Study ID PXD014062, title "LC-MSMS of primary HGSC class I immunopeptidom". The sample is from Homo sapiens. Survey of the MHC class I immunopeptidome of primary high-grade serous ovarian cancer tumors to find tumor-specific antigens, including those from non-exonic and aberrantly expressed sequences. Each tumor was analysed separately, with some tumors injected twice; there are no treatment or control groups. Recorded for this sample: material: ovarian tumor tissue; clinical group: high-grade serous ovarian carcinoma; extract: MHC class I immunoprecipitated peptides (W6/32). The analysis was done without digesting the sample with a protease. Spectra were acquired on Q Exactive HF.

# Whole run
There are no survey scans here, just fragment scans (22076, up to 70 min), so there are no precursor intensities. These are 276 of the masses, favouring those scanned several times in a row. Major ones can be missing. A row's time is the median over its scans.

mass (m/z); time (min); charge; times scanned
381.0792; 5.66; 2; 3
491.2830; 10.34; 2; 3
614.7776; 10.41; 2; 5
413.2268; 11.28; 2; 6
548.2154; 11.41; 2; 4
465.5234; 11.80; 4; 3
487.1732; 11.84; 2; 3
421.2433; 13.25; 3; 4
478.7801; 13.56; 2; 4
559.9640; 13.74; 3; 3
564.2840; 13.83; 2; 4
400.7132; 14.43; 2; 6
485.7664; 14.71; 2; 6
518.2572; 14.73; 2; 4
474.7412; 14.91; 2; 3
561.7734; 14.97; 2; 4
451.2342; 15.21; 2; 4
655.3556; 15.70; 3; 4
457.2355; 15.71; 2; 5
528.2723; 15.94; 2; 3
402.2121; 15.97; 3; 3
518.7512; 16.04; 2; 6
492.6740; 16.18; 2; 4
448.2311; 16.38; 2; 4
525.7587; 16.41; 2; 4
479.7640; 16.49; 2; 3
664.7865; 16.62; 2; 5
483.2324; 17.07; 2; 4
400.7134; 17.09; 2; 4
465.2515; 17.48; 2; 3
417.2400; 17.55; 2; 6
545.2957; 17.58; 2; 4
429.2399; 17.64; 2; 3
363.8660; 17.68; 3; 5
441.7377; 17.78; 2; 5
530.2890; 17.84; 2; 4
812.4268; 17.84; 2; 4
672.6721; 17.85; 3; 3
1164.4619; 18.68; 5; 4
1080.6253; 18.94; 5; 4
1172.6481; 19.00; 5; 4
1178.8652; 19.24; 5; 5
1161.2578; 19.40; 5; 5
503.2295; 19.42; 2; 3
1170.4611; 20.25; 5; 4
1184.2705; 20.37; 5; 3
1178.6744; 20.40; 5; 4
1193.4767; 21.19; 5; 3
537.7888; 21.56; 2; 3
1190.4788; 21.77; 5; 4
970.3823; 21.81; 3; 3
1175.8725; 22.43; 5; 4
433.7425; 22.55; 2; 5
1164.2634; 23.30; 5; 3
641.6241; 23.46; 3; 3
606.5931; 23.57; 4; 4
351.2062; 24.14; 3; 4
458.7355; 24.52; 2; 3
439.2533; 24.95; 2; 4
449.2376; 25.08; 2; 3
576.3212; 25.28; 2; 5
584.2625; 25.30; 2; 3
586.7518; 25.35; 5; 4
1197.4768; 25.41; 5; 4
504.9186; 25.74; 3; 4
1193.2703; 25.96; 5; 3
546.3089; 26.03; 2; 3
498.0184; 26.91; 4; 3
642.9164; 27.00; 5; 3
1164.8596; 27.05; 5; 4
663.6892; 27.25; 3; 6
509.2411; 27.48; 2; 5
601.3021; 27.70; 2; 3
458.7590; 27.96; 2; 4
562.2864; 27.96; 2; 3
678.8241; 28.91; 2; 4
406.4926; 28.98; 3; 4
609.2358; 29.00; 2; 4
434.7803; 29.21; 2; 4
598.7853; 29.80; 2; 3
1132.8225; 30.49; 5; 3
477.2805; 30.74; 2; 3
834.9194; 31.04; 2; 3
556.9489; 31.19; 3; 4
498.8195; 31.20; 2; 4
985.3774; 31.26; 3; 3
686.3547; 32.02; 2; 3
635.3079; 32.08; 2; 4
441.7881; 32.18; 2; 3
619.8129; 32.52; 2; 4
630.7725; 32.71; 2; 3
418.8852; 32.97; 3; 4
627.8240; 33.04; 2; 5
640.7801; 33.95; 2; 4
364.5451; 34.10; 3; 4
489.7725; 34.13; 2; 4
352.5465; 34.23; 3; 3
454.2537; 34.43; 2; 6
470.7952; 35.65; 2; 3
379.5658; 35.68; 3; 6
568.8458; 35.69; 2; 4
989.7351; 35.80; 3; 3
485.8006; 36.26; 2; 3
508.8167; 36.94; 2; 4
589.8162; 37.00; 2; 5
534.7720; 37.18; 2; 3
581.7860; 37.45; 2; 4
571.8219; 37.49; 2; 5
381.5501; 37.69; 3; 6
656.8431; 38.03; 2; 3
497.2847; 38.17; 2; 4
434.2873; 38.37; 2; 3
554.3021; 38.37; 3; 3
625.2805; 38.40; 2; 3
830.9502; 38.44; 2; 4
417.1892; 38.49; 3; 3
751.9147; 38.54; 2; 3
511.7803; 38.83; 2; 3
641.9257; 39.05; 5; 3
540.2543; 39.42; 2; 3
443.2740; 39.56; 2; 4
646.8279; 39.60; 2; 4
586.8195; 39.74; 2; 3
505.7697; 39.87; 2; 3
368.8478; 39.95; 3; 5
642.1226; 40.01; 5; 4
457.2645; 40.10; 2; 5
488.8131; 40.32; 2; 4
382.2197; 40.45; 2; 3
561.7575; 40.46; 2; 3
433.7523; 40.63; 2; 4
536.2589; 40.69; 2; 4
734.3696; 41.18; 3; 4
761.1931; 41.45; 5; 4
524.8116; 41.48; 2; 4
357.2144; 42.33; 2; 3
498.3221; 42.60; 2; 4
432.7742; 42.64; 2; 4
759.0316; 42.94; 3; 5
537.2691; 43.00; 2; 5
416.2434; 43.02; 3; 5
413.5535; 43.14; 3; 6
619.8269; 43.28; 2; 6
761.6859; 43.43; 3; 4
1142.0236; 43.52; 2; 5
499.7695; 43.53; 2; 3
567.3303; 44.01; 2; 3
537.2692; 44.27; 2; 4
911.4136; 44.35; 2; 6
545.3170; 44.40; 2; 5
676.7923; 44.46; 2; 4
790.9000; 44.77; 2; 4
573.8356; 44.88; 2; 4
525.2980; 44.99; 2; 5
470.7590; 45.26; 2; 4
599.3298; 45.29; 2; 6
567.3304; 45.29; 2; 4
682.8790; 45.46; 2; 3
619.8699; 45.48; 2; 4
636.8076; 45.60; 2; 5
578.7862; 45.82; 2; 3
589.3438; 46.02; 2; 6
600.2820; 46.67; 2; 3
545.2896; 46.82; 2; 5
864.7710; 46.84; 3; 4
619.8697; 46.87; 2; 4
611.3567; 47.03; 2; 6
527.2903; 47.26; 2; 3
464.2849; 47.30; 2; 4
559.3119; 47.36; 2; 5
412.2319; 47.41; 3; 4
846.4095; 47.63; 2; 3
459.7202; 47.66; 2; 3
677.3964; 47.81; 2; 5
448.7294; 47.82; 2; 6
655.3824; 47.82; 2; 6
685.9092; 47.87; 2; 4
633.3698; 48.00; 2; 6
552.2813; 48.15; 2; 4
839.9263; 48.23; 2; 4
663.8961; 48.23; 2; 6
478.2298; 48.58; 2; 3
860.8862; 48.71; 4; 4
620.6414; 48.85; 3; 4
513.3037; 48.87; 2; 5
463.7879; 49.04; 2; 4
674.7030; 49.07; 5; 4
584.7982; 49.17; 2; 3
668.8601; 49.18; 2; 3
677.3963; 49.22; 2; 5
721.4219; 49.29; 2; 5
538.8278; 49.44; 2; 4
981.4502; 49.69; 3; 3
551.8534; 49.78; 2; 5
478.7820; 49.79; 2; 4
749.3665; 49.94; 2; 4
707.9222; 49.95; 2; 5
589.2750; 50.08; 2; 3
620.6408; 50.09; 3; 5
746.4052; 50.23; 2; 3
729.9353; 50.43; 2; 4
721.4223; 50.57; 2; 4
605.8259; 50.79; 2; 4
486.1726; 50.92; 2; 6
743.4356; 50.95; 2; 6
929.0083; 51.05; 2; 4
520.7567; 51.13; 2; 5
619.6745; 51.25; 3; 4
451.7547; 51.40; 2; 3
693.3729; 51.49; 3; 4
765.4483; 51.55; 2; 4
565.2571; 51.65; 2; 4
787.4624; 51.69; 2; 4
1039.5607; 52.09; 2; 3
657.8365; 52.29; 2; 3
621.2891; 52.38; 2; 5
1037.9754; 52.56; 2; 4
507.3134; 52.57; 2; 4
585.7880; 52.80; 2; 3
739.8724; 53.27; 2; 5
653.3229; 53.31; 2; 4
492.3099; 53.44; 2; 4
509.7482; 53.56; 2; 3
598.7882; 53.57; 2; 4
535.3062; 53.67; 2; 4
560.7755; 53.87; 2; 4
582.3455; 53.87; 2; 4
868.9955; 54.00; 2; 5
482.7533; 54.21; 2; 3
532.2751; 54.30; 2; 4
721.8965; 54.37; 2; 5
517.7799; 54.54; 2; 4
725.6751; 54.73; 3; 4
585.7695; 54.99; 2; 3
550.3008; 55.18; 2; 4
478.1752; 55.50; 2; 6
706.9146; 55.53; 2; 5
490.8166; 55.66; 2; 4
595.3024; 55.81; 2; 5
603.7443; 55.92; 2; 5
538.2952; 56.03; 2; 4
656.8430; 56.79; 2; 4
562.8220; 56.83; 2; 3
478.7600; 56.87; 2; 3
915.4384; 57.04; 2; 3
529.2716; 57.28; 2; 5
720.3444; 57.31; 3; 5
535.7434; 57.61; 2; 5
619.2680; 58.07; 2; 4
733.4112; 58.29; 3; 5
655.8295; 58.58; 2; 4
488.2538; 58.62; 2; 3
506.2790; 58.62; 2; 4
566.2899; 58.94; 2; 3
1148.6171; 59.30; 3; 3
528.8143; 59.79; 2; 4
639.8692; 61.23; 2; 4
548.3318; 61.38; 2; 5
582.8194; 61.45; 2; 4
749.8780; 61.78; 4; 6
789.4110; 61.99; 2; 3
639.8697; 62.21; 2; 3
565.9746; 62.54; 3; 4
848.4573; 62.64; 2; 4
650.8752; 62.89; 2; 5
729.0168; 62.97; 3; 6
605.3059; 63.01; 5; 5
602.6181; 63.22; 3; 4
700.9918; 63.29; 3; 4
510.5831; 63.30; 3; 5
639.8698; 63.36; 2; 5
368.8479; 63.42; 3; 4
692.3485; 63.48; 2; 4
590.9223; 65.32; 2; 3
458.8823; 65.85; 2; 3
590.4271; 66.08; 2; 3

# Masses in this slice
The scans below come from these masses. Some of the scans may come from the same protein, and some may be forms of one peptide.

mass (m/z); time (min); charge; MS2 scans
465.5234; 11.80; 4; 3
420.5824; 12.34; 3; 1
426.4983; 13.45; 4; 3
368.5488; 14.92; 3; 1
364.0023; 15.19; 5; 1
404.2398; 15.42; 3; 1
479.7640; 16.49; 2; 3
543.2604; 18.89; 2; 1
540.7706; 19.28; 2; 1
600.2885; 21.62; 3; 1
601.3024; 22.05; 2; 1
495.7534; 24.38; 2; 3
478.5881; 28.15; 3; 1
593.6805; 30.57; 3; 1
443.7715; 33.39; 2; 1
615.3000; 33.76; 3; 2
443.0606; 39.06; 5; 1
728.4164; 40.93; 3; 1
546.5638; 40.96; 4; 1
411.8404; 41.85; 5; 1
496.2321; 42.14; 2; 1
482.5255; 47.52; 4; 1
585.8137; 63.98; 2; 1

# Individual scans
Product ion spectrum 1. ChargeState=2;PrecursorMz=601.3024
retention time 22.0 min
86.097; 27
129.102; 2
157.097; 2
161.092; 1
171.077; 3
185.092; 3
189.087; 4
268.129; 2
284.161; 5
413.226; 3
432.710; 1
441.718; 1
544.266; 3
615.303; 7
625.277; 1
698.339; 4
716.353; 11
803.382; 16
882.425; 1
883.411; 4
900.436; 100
First choice: STIPSTAMHTR
Confidence: almost certain, 99%
Protein: Mucin-4 (MUC4, Q99102)
What each peak is: imm. L/I = 86.097; int. PS-CO = 157.097; a2 = 161.092; b2-H2O = 171.077; int. PS = 185.092; b2 = 189.087; b3-H2O = 284.161; y3 = 413.226; y8-H2O 2+ = 441.718; y4 = 544.266; y5 = 615.303; int. PSTAMH = 625.277; y6-H2O = 698.339; y6 = 716.353; y7 = 803.382; y8-H2O = 882.425; y8-NH3 = 883.411; y8 = 900.436

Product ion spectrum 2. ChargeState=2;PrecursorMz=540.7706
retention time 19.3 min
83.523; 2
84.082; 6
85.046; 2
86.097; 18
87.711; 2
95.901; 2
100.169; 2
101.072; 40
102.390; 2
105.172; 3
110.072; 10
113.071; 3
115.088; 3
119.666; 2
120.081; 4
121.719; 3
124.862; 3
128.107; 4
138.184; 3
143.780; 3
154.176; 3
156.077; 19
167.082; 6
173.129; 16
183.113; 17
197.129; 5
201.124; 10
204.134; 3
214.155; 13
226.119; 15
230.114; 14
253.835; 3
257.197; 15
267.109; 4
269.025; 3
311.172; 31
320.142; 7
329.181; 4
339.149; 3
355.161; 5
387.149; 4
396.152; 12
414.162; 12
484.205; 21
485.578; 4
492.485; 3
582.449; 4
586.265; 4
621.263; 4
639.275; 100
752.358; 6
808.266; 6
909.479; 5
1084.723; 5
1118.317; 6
First choice: VTQIPQEEH
Confidence: highly likely, 95%
Protein: Disintegrin and metalloproteinase domain-containing protein 10 (ADAM10, O14672)
What each peak is: imm. L/I = 86.097; imm. Q = 101.072; imm. H = 110.072; y1 = 156.077; a2 = 173.129; b2-H2O = 183.113; b2 = 201.124; int. PQ = 226.119; int. TQ = 230.114; y2-H2O = 267.109; b3-H2O = 311.172; y5 2+ = 320.142; b3 = 329.181; int. PQE = 355.161; int. QEE = 387.149; y3-H2O = 396.152; y3 = 414.162; int. PQEE = 484.205; y5-H2O = 621.263; y5 = 639.275; y6 = 752.358

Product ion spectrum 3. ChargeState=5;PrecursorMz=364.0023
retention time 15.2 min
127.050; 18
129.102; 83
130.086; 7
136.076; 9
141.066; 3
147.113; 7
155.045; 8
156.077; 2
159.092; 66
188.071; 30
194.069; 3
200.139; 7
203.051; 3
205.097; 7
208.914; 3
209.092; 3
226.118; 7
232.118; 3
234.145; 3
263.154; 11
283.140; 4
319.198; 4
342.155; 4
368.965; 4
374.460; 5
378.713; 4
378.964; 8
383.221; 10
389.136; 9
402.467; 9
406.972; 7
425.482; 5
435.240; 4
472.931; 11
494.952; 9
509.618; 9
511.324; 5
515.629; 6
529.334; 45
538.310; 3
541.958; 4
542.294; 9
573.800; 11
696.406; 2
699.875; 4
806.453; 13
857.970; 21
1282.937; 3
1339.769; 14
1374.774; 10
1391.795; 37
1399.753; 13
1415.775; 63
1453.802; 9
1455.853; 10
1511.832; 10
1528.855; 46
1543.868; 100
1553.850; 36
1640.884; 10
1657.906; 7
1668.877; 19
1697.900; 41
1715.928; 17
First choice: TGNKIRYNSKRRHW
Confidence: almost certain, 99%
Protein: Large ribosomal subunit protein eL39 (RPL39, P62891) (or a close relative)
What each peak is: imm. Y = 136.076; b2-H2O = 141.066; imm. W = 159.092; y1 = 205.097; y2 = 342.155; y5-NH3 2+ = 383.221; y6 2+ = 435.240; y8 2+ = 573.800; y10-NH3 2+ = 699.875; b13 2+ = 806.453; y13 2+ = 857.970; y10 = 1415.775; y11 = 1543.868; y12-NH3 = 1640.884; y12 = 1657.906; y13-NH3 = 1697.900

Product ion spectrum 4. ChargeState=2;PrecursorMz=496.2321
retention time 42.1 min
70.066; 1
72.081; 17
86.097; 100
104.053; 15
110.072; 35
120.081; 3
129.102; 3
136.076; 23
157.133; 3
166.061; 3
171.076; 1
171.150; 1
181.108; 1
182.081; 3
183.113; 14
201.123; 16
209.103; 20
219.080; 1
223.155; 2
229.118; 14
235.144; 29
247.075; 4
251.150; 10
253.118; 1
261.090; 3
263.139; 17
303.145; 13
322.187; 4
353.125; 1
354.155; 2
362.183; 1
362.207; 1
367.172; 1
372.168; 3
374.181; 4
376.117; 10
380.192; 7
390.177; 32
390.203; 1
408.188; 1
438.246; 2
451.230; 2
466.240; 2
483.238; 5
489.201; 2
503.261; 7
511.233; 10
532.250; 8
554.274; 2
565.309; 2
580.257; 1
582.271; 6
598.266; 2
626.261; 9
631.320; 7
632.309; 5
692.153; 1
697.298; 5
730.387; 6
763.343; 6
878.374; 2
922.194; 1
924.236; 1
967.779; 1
First choice: LDMEIHAY
Confidence: almost certain, 99%
Protein: Prelamin-A/C (LMNA, P02545)
What each peak is: imm. L/I = 86.097; imm. M = 104.053; imm. H = 110.072; imm. Y = 136.076; int. HA-CO = 181.108; y1 = 182.081; a2 = 201.123; int. HA = 209.103; int. DM-CO = 219.080; int. IH-CO = 223.155; b2 = 229.118; int. DM = 247.075; int. IH = 251.150; y2 = 253.118; int. ME = 261.090; int. IHA = 322.187; int. EIH-H2O = 362.183; y3-H2O = 372.168; int. DME = 376.117; int. EIH = 380.192; y3 = 390.177; int. EIHA = 451.230; b4 = 489.201; y4 = 503.261; int. MEIH = 511.233; y5 = 632.309; y6 = 763.343; y7 = 878.374

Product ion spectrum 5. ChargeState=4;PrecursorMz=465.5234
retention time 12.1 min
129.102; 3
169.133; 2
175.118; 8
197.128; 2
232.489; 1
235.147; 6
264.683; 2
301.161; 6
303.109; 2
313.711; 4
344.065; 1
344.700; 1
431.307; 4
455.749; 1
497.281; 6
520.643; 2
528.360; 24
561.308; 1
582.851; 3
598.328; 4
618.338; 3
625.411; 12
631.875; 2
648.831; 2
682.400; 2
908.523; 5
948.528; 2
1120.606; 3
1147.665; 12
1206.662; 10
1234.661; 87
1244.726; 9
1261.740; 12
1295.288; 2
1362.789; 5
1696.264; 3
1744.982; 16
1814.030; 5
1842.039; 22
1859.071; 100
First choice: SGRPVTPPRTANPPKKR
Confidence: almost certain, 99%
Protein: Serine/threonine-protein phosphatase PP1-beta catalytic subunit (PPP1CB, P62140)
What each peak is: int. PV-CO = 169.133; y1 = 175.118; int. PV = 197.128; y4 2+ = 264.683; b3 = 301.161; y3 = 431.307; b5 = 497.281; y4 = 528.360; y10 2+ = 582.851; b6 = 598.328; y5 = 625.411; b9 = 948.528; y10-NH3 = 1147.665; a12 = 1206.662; b12 = 1234.661; y11-NH3 = 1244.726; y11 = 1261.740; y12 = 1362.789; precursor = 1859.071

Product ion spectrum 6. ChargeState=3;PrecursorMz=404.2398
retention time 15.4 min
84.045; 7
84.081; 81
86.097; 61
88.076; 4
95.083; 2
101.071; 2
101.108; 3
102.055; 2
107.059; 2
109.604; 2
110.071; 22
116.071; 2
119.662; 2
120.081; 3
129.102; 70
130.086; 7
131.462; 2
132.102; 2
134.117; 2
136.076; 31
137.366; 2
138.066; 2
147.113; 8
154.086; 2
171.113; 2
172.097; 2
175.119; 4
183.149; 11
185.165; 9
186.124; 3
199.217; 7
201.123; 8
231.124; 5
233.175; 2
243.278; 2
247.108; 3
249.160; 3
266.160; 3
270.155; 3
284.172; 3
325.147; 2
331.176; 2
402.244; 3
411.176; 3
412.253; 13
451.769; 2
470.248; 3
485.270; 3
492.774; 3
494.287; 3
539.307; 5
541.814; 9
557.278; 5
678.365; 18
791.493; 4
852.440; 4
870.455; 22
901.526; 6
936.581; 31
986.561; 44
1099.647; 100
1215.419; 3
First choice: KVIGAGKSWHK
Confidence: almost certain, 98%
Protein: Cysteine and glycine-rich protein 1 (CSRP1, P21291)
What each peak is: imm. K-NH3 = 84.081; imm. L/I = 86.097; a1 = 101.108; imm. H = 110.071; y1-H2O = 129.102; y1-NH3 = 130.086; y1 = 147.113; y2-H2O = 266.160; y2 = 284.172; int. SWH = 411.176; y3 = 470.248; y10 2+ = 541.814; y4 = 557.278; y8-H2O = 852.440; y8 = 870.455

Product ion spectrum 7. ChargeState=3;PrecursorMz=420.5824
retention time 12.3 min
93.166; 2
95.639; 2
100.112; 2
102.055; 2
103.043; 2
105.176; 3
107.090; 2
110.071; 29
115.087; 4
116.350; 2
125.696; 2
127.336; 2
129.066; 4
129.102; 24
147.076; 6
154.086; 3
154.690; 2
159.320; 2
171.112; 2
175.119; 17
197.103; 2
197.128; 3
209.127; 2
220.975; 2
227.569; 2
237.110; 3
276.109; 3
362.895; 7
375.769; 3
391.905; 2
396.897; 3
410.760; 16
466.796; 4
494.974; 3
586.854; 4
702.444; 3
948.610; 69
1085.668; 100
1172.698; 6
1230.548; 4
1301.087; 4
First choice: SSHKTFRIKR
Confidence: almost certain, 99%
Protein: Large ribosomal subunit protein eL39 (RPL39, P62891)
What each peak is: imm. H = 110.071; a2 = 147.076; y1 = 175.119; y6 2+ = 410.760; y9 2+ = 586.854; y5-NH3 = 702.444; y7 = 948.610; y8 = 1085.668; y9 = 1172.698

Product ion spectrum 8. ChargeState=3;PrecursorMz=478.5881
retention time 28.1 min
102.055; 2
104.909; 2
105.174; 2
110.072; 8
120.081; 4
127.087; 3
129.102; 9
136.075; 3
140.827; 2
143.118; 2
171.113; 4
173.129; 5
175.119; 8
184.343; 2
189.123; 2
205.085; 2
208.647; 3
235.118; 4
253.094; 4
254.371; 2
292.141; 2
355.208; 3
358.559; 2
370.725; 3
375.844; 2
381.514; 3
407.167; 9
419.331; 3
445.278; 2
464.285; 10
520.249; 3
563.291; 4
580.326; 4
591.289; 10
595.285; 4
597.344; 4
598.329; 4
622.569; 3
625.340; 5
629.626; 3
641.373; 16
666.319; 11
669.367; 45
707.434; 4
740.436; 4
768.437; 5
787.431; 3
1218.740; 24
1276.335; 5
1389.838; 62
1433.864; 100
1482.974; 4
First choice: TPRGVSAVAGPHDIG
Confidence: highly likely, 90%
Protein: DIS3-like exonuclease 2 (DIS3L2, Q8IYB7)
What each peak is: imm. H = 110.072; a2 = 171.113; y2 = 189.123; int. GPH = 292.141; b3 = 355.208; int. GPHD = 407.167; y5-H2O = 520.249; b6-H2O = 580.326; y6 = 595.285; b6 = 598.329; a7 = 641.373; y7 = 666.319; b7 = 669.367; a8 = 740.436; b8 = 768.437

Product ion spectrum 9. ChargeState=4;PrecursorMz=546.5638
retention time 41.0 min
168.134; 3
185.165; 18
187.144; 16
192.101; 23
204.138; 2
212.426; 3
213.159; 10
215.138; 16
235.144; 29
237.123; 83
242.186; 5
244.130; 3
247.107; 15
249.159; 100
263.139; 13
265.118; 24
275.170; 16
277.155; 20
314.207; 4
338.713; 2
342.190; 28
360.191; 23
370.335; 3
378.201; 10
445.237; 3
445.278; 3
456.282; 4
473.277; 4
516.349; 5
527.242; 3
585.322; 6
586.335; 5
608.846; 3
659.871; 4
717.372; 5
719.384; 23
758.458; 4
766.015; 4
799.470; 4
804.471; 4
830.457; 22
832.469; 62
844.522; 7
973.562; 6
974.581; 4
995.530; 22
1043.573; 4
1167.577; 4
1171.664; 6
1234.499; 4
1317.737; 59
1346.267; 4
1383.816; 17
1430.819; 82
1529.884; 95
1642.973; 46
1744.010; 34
First choice: YLYTLVITDKEKAEKLKQ
Confidence: almost certain, 99%
Protein: Large ribosomal subunit protein eL38 (RPL38, P63173)
What each peak is: int. LV-CO = 185.165; int. TL-CO = 187.144; int. LV = 213.159; int. TL = 215.138; int. YT-CO = 237.123; int. KL = 242.186; int. DK = 244.130; int. YT-H2O = 247.107; a2 = 249.159; int. YT = 265.118; y2 = 275.170; b2 = 277.155; int. TLV = 314.207; int. LYT-H2O = 360.191; int. LYT = 378.201; y4 = 516.349; y10 2+ = 608.846; y7 = 844.522; y8 = 973.562; y11 = 1317.737; y12 = 1430.819; y13 = 1529.884; y14 = 1642.973; y15 = 1744.010

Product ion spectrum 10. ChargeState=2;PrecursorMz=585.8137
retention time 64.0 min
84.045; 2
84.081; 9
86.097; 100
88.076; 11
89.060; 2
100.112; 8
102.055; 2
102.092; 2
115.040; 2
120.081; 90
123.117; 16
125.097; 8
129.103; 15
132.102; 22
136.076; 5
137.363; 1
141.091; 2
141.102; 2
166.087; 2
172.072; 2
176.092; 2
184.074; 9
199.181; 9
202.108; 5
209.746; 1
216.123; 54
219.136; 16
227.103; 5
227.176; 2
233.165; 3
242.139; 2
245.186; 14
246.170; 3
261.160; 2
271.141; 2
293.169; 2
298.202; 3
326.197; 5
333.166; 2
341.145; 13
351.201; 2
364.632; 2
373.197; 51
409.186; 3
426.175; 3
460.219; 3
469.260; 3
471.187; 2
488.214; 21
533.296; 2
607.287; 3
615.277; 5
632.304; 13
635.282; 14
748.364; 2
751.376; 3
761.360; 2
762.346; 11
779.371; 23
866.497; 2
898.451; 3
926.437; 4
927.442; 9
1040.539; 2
First choice: KYPENFFLL
Confidence: highly likely, 85%
Other contenders: anything else, less likely, 15%
Protein: Serine/threonine-protein phosphatase PP1-beta catalytic subunit (PPP1CB, P62140) (or a close relative)
What each peak is: imm. E-H2O = 84.045; imm. K-NH3 = 84.081; imm. L/I = 86.097; imm. E = 102.055; imm. F = 120.081; y1 = 132.102; imm. Y = 136.076; int. PE = 227.103; y2-H2O = 227.176; int. FL-CO = 233.165; y2 = 245.186; int. FL = 261.160; int. PEN = 341.145; int. NFF = 409.186; int. PENF = 488.214; b5-NH3 = 615.277; b5 = 632.304; int. PENFF = 635.282; int. PENFFL = 748.364; a6 = 751.376; b6-H2O = 761.360; b6-NH3 = 762.346; b6 = 779.371; a7 = 898.451; b7 = 926.437

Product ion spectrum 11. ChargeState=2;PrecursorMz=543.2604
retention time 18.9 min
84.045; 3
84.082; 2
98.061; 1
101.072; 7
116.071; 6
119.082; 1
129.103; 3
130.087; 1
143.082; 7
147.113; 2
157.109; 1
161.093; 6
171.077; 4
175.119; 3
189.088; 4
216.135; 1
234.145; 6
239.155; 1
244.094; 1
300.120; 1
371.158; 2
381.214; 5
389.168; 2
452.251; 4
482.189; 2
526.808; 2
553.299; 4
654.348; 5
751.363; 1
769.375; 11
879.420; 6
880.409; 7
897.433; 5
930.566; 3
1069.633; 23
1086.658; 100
First choice: STQDTTAFSK
Confidence: almost certain, 99%
Protein: Mucin-4 (MUC4, Q99102)
What each peak is: imm. Q-NH3 = 84.045; imm. K-NH3 = 84.082; imm. Q = 101.072; y1-H2O = 129.103; y1-NH3 = 130.087; y1 = 147.113; a2 = 161.093; b2-H2O = 171.077; b2 = 189.088; y2-H2O = 216.135; y2 = 234.145; b3-NH3 = 300.120; y3 = 381.214; int. DTTA = 389.168; y4 = 452.251; y5 = 553.299; y6 = 654.348; y7-H2O = 751.363; y7 = 769.375; y8-H2O = 879.420; y8-NH3 = 880.409; y8 = 897.433

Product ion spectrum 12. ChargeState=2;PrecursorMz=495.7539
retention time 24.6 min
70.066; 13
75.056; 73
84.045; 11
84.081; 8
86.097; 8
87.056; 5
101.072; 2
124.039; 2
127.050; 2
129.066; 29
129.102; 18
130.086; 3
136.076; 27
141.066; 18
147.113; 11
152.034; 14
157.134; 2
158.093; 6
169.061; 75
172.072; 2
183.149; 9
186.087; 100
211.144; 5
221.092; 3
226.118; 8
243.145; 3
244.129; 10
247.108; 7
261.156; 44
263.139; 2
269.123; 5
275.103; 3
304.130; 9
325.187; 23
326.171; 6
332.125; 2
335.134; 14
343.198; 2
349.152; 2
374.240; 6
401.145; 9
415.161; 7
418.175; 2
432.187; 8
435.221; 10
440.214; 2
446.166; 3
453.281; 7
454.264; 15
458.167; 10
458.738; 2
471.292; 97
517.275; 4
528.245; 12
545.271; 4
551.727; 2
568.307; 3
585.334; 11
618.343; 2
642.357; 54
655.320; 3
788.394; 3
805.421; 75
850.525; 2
First choice: GQYGNPLNK
Confidence: almost certain, 99%
Protein: Disintegrin and metalloproteinase domain-containing protein 10 (ADAM10, O14672)
What each peak is: imm. P = 70.066; imm. Q-NH3 = 84.045; imm. K-NH3 = 84.081; imm. L/I = 86.097; imm. N = 87.056; imm. Q = 101.072; y1-H2O = 129.102; y1-NH3 = 130.086; imm. Y = 136.076; y1 = 147.113; a2 = 158.093; b2-NH3 = 169.061; int. GN = 172.072; int. PL-CO = 183.149; b2 = 186.087; int. PL = 211.144; int. YG = 221.092; y2-H2O = 243.145; y2-NH3 = 244.129; y2 = 261.156; int. GNP = 269.123; int. NPL = 325.187; b3-NH3 = 332.125; int. YGN = 335.134; b3 = 349.152; y3 = 374.240; int. YGNP = 432.187; y4-H2O = 453.281; y4-NH3 = 454.264; y4 = 471.292; y5-NH3 = 568.307; y5 = 585.334; y6 = 642.357; y7-NH3 = 788.394; y7 = 805.421

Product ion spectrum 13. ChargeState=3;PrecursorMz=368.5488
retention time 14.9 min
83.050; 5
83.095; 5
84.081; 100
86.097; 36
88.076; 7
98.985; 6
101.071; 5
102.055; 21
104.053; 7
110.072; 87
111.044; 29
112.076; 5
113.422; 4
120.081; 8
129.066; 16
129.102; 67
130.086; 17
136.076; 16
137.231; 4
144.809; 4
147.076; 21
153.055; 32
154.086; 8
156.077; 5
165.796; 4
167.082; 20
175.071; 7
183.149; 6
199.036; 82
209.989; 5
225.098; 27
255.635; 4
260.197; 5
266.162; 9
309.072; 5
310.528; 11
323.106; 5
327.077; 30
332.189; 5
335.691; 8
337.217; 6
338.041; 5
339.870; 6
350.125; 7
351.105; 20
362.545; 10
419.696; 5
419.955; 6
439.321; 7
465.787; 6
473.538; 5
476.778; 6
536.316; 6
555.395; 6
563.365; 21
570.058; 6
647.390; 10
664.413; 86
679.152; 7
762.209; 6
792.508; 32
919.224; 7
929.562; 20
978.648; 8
First choice: SSHKTFRIK
Confidence: highly likely, 95%
Protein: Large ribosomal subunit protein eL39 (RPL39, P62891)
What each peak is: imm. K-NH3 = 84.081; imm. L/I = 86.097; imm. H = 110.072; imm. F = 120.081; y1-H2O = 129.102; y1-NH3 = 130.086; a2 = 147.076; b2 = 175.071; y2 = 260.197; y7 3+ = 310.528; precursor-H2O 3+ = 362.545; y4 = 563.365; y5-NH3 = 647.390; y5 = 664.413; y6 = 792.508; y7 = 929.562

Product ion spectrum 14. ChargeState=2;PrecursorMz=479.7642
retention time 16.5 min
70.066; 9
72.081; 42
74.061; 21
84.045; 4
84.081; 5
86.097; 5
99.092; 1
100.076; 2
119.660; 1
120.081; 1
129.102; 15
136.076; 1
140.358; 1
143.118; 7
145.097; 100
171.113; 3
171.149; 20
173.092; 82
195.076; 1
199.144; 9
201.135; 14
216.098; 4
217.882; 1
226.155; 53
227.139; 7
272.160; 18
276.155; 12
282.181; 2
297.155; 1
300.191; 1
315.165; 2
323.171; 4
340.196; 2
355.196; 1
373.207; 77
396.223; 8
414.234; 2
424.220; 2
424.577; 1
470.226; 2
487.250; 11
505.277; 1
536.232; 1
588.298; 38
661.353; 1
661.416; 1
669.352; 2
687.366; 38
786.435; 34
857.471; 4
First choice: TAVVTNPKE
Confidence: almost certain, 99%
Protein: Transthyretin (TTR, P02766)
What each peak is: imm. P = 70.066; imm. V = 72.081; a1 = 74.061; imm. E-H2O = 84.045; imm. K-NH3 = 84.081; int. AV-CO = 143.118; a2 = 145.097; int. AV = 171.113; int. VV-CO = 171.149; b2 = 173.092; int. VV = 199.144; int. TN = 216.098; int. PK = 226.155; b3 = 272.160; y2 = 276.155; int. VVT-H2O = 282.181; int. VTN-H2O = 297.155; int. VVT = 300.191; int. VTN = 315.165; int. NPK = 340.196; y3-H2O = 355.196; y3 = 373.207; int. VVTN = 414.234; y4-NH3 = 470.226; y4 = 487.250; y5 = 588.298; y6-H2O = 669.352; y6 = 687.366; y7 = 786.435; y8 = 857.471

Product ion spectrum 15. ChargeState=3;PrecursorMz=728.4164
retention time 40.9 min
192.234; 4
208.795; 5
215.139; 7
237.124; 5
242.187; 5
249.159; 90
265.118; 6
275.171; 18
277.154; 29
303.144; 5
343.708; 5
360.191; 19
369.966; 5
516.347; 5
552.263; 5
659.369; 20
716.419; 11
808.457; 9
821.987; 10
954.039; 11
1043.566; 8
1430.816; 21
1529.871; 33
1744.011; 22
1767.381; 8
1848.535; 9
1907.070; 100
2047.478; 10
Same neutral mass as scan 9, at another charge and at about the same time. Recurring here: scan 9's b2, y2, y4, y12, y13 and y15.
First choice: YLYTLVITDKEKAEKLKQ
Confidence: almost certain, 99%
Protein: Large ribosomal subunit protein eL38 (RPL38, P63173)
What each peak is: int. TL = 215.139; int. YT-CO = 237.124; int. KL = 242.187; a2 = 249.159; int. YT = 265.118; y2 = 275.171; b2 = 277.154; y4 = 516.347; y11 2+ = 659.369; y6 = 716.419; y14 2+ = 821.987; y16 2+ = 954.039; y12 = 1430.816; y13 = 1529.871; y15 = 1744.011; y16 = 1907.070

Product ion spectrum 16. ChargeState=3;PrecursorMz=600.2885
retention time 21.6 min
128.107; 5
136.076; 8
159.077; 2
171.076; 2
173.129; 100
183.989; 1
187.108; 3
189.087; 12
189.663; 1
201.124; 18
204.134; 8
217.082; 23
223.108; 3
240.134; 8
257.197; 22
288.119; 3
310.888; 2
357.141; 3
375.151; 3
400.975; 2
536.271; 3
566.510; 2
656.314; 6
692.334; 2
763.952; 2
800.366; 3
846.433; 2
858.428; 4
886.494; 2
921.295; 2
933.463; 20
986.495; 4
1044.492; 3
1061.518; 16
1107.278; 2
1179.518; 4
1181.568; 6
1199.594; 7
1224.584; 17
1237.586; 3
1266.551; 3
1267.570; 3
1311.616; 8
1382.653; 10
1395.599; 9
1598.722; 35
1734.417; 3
First choice: TVSEASYQSERVEEKG
Confidence: almost certain, 99%
Protein: LIM domain only protein 7 (LMO7, Q8WWI1)
What each peak is: imm. Y = 136.076; int. AS = 159.077; a2 = 173.129; y2-NH3 = 187.108; int. SE-CO = 189.087; b2 = 201.124; y2 = 204.134; int. SE = 217.082; int. SEA = 288.119; int. SEAS = 375.151; y11 2+ = 656.314; y7 = 846.433; y8 = 933.463; y9-NH3 = 1044.492; y9 = 1061.518; y10 = 1224.584; y11 = 1311.616; y12 = 1382.653; y14 = 1598.722

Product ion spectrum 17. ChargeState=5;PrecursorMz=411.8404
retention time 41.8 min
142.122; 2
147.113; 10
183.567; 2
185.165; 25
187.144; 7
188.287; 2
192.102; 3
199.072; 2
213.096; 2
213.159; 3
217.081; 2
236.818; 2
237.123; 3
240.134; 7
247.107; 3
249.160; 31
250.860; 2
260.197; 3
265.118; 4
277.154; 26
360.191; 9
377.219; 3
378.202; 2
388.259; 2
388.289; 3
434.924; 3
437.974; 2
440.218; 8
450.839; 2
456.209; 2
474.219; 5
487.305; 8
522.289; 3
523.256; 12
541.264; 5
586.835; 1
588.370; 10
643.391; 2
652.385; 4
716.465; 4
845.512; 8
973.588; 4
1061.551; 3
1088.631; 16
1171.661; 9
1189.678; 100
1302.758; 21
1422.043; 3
Relative to scan 9, this peptide measures about 128.06 Da lighter. Shared peaks include that scan's b2. Moved by the same mass: that scan's y2 to 147.113 (y1 here), y4 to 388.289 (y3 here), y7 to 716.465 (y6 here), y8 to 845.512 (y7 here), y11 to 1189.678 (y10 here).
First choice: YLYTLVITDKEKAEKLK
Confidence: almost certain, 99%
Protein: Large ribosomal subunit protein eL38 (RPL38, P63173)
What each peak is: y1 = 147.113; int. LV-CO = 185.165; int. TD-H2O = 199.072; int. LV = 213.159; int. TD = 217.081; int. YT-CO = 237.123; int. YT-H2O = 247.107; a2 = 249.160; y2 = 260.197; int. YT = 265.118; b2 = 277.154; int. LYT-H2O = 360.191; int. LYT = 378.202; y3 = 388.289; y11 3+ = 434.924; b3 = 440.218; int. TDKE = 474.219; y8 2+ = 487.305; b4-H2O = 523.256; b4 = 541.264; y10-NH3 2+ = 586.835; y5 = 588.370; y6 = 716.465; y7 = 845.512; y9 = 1088.631; y10-H2O = 1171.661; y10 = 1189.678; y11 = 1302.758

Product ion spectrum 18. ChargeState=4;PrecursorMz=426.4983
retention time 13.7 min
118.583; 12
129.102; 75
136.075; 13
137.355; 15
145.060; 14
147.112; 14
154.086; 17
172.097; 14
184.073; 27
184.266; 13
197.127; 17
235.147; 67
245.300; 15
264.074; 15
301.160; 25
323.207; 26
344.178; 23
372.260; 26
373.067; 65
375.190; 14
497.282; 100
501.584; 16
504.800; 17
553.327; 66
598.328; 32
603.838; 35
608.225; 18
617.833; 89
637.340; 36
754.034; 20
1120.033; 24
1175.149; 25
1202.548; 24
Compared with scan 5, this peptide measures about 156.10 Da lighter. The peaks in common include that scan's b3, b5 and b6. Moved by the same mass, divided by the ion's charge: scan 5's y4 to 372.260 (y3 here), y10 2+ to 504.800 (y9 2+ here).
First choice: SGRPVTPPRTANPPKK
Confidence: almost certain, 99%
Protein: Serine/threonine-protein phosphatase PP1-beta catalytic subunit (PPP1CB, P62140)
What each peak is: y1-H2O = 129.102; b2 = 145.060; y1 = 147.112; b3 = 301.160; int. PPK = 323.207; y3 = 372.260; b5 = 497.282; y9 2+ = 504.800; y10 2+ = 553.327; b6 = 598.328; b12 2+ = 617.833; int. PPRTAN = 637.340

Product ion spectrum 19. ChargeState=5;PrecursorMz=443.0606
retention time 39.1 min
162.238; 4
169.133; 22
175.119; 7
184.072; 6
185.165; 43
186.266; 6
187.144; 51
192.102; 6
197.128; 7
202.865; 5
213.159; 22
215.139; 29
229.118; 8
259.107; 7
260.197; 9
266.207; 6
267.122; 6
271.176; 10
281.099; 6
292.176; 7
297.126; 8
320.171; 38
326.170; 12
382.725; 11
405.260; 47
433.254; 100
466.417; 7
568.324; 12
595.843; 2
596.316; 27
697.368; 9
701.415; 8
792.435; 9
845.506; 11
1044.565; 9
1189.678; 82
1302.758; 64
Relative to scan 17, this peptide measures about 156.10 Da heavier. The peaks in common include that scan's y2, y7, y10 and y11. Shifted by that mass: scan 17's b2 to 433.254 (b3 here), b3 to 596.316 (b4 here), b4 to 697.368 (b5 here).
First choice: RYLYTLVITDKEKAEKLK
Confidence: almost certain, 99%
Protein: Large ribosomal subunit protein eL38 (RPL38, P63173)
What each peak is: int. LV-CO = 185.165; int. TL-CO = 187.144; int. TL-H2O = 197.128; int. LV = 213.159; int. TL = 215.139; y2 = 260.197; a2 = 292.176; b2 = 320.171; a3 = 405.260; b3 = 433.254; a4 = 568.324; b4 = 596.316; b5 = 697.368; y12 2+ = 701.415; b6-H2O = 792.435; y7 = 845.506; y10 = 1189.678; y11 = 1302.758

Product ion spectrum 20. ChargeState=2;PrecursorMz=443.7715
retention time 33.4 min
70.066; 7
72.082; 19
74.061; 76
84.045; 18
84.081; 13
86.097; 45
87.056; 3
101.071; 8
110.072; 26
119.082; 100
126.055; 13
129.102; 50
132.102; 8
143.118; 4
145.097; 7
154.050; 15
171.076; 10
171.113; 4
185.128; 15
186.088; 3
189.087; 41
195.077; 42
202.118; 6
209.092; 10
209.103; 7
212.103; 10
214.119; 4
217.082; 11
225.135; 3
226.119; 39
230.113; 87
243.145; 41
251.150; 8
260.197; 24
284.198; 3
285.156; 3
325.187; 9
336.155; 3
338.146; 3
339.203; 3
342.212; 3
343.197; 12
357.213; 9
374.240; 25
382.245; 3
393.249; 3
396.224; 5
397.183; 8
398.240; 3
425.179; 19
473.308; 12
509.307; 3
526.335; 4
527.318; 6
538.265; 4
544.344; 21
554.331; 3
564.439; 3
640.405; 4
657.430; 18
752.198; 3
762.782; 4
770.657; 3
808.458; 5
First choice: TQLAVNKI
Confidence: almost certain, 99%
Protein: T-complex protein 1 subunit eta (CCT7, Q99832)
What each peak is: imm. V = 72.082; a1 = 74.061; imm. Q-NH3 = 84.045; imm. K-NH3 = 84.081; imm. L/I = 86.097; imm. N = 87.056; imm. Q = 101.071; y1 = 132.102; int. AV-CO = 143.118; int. AV = 171.113; int. LA = 185.128; a2 = 202.118; b2-H2O = 212.103; int. VN = 214.119; b2 = 230.113; int. NK = 243.145; y2 = 260.197; int. LAV = 284.198; int. AVN = 285.156; b3-H2O = 325.187; int. VNK = 342.212; b3 = 343.197; y3-NH3 = 357.213; y3 = 374.240; y7 2+ = 393.249; b4-H2O = 396.224; int. LAVN = 398.240; y4 = 473.308; y5-NH3 = 527.318; y5 = 544.344; y6-NH3 = 640.405; y6 = 657.430

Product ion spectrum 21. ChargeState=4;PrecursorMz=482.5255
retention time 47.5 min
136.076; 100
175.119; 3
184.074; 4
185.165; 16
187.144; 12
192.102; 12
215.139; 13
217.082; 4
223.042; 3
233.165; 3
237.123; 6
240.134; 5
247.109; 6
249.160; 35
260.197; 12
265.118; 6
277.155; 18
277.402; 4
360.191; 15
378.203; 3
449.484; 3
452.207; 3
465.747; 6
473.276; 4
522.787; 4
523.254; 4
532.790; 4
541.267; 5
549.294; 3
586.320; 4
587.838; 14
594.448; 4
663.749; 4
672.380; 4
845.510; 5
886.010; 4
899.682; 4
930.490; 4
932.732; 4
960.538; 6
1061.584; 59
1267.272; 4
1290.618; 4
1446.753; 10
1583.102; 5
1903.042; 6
Against scan 17, this peptide measures about 128.09 Da lighter. The peaks in common include that scan's b2 and b4. Moved by the same mass: that scan's y3 to 260.197 (y2 here), y9 to 960.538 (y8 here), y10 to 1061.584 (y9 here).
First choice: YLYTLVITDKEKAEKL
Confidence: highly likely, 85%
Other contenders: anything else, less likely, 15%
Protein: Large ribosomal subunit protein eL38 (RPL38, P63173)
What each peak is: imm. Y = 136.076; int. TL-CO = 187.144; int. TL = 215.139; int. TD = 217.082; int. YT-CO = 237.123; int. YT-H2O = 247.109; a2 = 249.160; y2 = 260.197; int. YT = 265.118; b2 = 277.155; int. LYT-H2O = 360.191; int. LYT = 378.203; y9-NH3 2+ = 522.787; b4-H2O = 523.254; b4 = 541.267; y10 2+ = 587.838; y7 = 845.510; y8 = 960.538; y9 = 1061.584

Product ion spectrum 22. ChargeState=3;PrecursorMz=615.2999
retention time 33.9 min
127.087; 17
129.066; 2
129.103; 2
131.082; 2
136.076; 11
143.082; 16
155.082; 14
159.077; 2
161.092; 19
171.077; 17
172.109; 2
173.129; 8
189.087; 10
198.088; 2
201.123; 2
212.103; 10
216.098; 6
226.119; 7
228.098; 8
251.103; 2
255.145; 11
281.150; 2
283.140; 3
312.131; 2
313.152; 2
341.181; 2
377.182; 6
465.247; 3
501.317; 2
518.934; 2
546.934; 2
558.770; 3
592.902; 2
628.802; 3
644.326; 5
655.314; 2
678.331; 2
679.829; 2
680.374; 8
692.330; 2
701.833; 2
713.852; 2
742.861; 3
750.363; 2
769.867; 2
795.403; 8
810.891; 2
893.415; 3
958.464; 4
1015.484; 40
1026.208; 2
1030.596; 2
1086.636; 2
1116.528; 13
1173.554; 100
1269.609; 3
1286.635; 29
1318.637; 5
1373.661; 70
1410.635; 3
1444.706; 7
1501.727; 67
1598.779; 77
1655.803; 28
First choice: no confident match

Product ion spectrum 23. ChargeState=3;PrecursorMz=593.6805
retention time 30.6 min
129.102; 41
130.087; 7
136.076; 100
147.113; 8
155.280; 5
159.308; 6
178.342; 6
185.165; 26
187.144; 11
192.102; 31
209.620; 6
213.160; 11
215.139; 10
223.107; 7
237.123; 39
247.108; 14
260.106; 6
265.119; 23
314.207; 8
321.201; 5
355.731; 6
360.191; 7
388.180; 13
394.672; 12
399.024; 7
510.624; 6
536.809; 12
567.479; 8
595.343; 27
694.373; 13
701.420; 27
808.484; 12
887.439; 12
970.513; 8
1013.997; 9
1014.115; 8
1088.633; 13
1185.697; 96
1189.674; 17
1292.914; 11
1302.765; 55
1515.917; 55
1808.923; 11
Compared with scan 17, this peptide measures about 276.15 Da lighter. Recurring here: scan 17's y1, y9, y10 and y11. Shifted by that mass: that scan's b4 to 265.119 (b2 here).
First choice: YTLVITDKEKAEKLK
Confidence: almost certain, 99%
Protein: Large ribosomal subunit protein eL38 (RPL38, P63173)
What each peak is: y1-H2O = 129.102; y1-NH3 = 130.087; imm. Y = 136.076; y1 = 147.113; int. LV-CO = 185.165; int. TL-CO = 187.144; int. LV = 213.160; int. TL = 215.139; a2 = 237.123; b2-H2O = 247.108; b2 = 265.119; int. TLV = 314.207; b3-H2O = 360.191; y10 2+ = 595.343; y12 2+ = 701.420; y14 2+ = 808.484; y9 = 1088.633; y10 = 1189.674; y11 = 1302.765

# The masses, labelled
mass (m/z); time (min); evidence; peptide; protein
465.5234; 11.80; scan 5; SGRPVTPPRTANPPKKR; PPP1CB
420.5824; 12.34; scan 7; SSHKTFRIKR; RPL39
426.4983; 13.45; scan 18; SGRPVTPPRTANPPKK; PPP1CB
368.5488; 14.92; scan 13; SSHKTFRIK; RPL39
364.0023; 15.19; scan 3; TGNKIRYNSKRRHW; RPL39 (or a close relative)
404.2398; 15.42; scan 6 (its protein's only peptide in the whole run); KVIGAGKSWHK; CSRP1 (rests on one peptide)
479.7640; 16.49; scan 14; TAVVTNPKE; TTR
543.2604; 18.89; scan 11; STQDTTAFSK; MUC4
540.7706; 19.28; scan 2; VTQIPQEEH; ADAM10
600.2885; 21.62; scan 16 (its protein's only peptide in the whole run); TVSEASYQSERVEEKG; LMO7 (rests on one peptide)
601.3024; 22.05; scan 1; STIPSTAMHTR; MUC4
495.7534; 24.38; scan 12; GQYGNPLNK; ADAM10
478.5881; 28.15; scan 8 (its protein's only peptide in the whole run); TPRGVSAVAGPHDIG; DIS3L2 (rests on one peptide)
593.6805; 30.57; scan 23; YTLVITDKEKAEKLK; RPL38
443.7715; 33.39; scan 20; TQLAVNKI; CCT7
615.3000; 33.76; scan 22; not assigned; -
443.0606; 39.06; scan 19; RYLYTLVITDKEKAEKLK; RPL38
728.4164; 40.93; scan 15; YLYTLVITDKEKAEKLKQ; RPL38
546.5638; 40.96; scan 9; YLYTLVITDKEKAEKLKQ; RPL38
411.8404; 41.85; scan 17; YLYTLVITDKEKAEKLK; RPL38
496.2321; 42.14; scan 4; LDMEIHAY; LMNA
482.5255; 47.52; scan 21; YLYTLVITDKEKAEKL; RPL38
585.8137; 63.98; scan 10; KYPENFFLL; PPP1CB (or a close relative)

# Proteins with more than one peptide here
- Scans 1 and 11: 2 peptides of Mucin-4 (MUC4, Q99102). These scans cover residues 314-323 and 4292-4302 of its 5412 residues.
- Scans 2 and 12: 2 peptides of Disintegrin and metalloproteinase domain-containing protein 10 (ADAM10, O14672). These scans cover residues 19-27 and 193-201 of its 748 residues.
- Scans 3, 7 and 13: 3 peptides of Large ribosomal subunit protein eL39 (RPL39, P62891). These scans cover residues 2-11 and 31-44 of its 51 residues. 1 of the peptides could also come from a close relative.
- Scans 5, 10 and 18: 3 peptides of Serine/threonine-protein phosphatase PP1-beta catalytic subunit (PPP1CB, P62140). These scans cover residues 112-120 and 311-327 of its 327 residues. 1 of the peptides could also come from a close relative.
- Scans 9, 15, 17, 19, 21 and 23: 5 peptides of Large ribosomal subunit protein eL38 (RPL38, P63173). These scans cover residues 40-58 of its 70 residues.